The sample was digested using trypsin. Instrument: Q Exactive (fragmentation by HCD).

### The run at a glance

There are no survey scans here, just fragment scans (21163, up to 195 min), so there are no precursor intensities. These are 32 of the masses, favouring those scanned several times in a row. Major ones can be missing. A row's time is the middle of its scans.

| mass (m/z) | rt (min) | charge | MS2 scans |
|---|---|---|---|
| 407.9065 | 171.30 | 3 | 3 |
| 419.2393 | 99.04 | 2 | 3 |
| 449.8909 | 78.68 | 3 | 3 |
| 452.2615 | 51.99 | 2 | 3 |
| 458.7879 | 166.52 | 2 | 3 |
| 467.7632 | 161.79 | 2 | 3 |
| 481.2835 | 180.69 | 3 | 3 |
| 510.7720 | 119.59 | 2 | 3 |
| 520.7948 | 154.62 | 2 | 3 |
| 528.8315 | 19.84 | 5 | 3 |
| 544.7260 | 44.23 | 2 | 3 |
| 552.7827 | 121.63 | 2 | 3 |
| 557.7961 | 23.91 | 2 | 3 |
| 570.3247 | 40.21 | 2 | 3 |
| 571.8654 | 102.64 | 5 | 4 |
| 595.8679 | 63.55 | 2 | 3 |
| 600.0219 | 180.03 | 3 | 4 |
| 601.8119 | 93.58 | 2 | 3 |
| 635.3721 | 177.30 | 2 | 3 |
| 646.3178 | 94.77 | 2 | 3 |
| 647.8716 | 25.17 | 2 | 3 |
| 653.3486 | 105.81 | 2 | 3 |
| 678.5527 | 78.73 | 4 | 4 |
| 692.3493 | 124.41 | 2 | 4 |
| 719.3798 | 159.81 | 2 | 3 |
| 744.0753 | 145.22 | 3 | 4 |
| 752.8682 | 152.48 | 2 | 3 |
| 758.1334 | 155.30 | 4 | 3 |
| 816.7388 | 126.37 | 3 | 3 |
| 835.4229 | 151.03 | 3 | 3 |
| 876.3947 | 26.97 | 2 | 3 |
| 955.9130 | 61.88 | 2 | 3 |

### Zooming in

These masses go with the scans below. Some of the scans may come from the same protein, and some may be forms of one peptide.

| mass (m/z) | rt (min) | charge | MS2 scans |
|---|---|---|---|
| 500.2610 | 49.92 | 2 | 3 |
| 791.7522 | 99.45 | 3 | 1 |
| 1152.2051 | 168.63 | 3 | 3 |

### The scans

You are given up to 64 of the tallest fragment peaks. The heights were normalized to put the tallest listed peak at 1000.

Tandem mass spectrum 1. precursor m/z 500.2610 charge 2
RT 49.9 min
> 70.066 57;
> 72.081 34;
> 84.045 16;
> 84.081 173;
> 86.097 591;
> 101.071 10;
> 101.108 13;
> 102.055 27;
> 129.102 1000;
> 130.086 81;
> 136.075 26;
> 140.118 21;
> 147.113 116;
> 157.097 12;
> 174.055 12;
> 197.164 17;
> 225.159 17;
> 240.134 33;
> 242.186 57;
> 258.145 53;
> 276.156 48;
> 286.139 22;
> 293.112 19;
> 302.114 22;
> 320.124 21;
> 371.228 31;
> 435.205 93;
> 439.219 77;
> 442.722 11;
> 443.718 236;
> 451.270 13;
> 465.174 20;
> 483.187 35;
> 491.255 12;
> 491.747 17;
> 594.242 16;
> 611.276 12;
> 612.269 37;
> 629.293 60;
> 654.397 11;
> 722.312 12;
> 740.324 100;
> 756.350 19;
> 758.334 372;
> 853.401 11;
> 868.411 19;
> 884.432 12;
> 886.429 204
Sequence: LKSEEHEK [0.60]; or something else [0.40]
Peak annotations: imm(E-18) 84.045, imm(K-17) 84.081, imm(L/I) 86.097, imm(K) 101.108, imm(E) 102.055, y1-18 129.102, y1-17 130.086, y1 147.113, b2-17 225.159, b2 242.186, y2-18 258.145, y2 276.156, y7-17^2 435.205, y7^2 443.718, internal-SEEH 483.187, p-18^2 491.255, p-17^2 491.747, y6-18 740.324, y6 758.334, b7 853.401, y7-18 868.411, y7 886.429

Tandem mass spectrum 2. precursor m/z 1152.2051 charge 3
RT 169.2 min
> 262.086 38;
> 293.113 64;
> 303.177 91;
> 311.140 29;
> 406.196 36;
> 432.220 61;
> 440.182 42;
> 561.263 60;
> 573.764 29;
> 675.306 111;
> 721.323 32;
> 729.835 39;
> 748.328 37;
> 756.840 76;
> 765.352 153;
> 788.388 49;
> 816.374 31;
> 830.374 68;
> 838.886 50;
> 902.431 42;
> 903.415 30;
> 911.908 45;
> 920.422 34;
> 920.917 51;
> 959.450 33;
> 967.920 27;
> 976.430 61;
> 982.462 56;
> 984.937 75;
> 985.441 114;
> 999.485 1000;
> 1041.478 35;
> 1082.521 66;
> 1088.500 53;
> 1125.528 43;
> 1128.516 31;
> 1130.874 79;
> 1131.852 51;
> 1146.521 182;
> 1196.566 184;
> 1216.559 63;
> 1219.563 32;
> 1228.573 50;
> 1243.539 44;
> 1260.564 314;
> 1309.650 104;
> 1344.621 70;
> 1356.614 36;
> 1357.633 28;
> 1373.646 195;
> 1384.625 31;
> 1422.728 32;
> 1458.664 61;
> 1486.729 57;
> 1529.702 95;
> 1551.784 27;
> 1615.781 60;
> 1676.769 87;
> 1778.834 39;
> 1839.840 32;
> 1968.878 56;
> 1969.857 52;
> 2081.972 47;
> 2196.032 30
Sequence: not identified

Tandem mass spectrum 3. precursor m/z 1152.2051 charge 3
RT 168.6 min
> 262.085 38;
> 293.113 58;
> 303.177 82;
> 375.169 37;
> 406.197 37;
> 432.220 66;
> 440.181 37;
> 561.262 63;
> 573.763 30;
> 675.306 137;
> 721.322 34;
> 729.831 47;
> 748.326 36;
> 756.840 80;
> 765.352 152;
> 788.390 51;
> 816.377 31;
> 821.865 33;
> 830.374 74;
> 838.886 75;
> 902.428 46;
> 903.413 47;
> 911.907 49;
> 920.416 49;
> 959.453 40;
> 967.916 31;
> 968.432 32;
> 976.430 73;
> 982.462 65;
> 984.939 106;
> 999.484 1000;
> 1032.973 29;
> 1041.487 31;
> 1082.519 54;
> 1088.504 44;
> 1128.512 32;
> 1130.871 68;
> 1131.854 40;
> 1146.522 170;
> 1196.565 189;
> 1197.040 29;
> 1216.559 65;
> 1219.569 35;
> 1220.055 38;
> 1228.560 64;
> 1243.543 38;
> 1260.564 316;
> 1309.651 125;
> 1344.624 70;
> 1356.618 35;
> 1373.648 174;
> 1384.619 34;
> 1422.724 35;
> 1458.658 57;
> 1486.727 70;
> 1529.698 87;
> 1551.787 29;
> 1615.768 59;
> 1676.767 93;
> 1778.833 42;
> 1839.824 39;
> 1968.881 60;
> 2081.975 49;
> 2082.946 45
Sequence: no confident match

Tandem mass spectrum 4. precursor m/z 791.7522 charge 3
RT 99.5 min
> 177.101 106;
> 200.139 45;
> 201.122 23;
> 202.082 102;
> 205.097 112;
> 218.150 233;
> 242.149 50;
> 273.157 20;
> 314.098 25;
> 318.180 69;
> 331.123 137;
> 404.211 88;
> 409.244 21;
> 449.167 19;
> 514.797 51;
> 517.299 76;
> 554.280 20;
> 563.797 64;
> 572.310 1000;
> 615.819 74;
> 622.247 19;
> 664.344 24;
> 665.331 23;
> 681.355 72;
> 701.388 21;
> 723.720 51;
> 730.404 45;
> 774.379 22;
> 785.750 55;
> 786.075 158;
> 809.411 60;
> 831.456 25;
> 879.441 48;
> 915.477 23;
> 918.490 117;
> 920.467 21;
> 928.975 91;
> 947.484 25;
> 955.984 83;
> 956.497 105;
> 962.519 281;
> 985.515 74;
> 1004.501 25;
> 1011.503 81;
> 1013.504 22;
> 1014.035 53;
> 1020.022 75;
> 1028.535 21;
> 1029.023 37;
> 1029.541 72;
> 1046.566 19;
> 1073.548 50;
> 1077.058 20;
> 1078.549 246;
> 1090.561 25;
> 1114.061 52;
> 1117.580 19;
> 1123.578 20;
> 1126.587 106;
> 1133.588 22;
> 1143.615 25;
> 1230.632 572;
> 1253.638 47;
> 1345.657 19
Sequence: no reliable match

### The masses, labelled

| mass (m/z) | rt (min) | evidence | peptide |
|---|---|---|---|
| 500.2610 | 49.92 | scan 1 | LKSEEHEK (uncertain) |
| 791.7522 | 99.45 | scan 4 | unknown |
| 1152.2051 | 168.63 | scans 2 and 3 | unknown |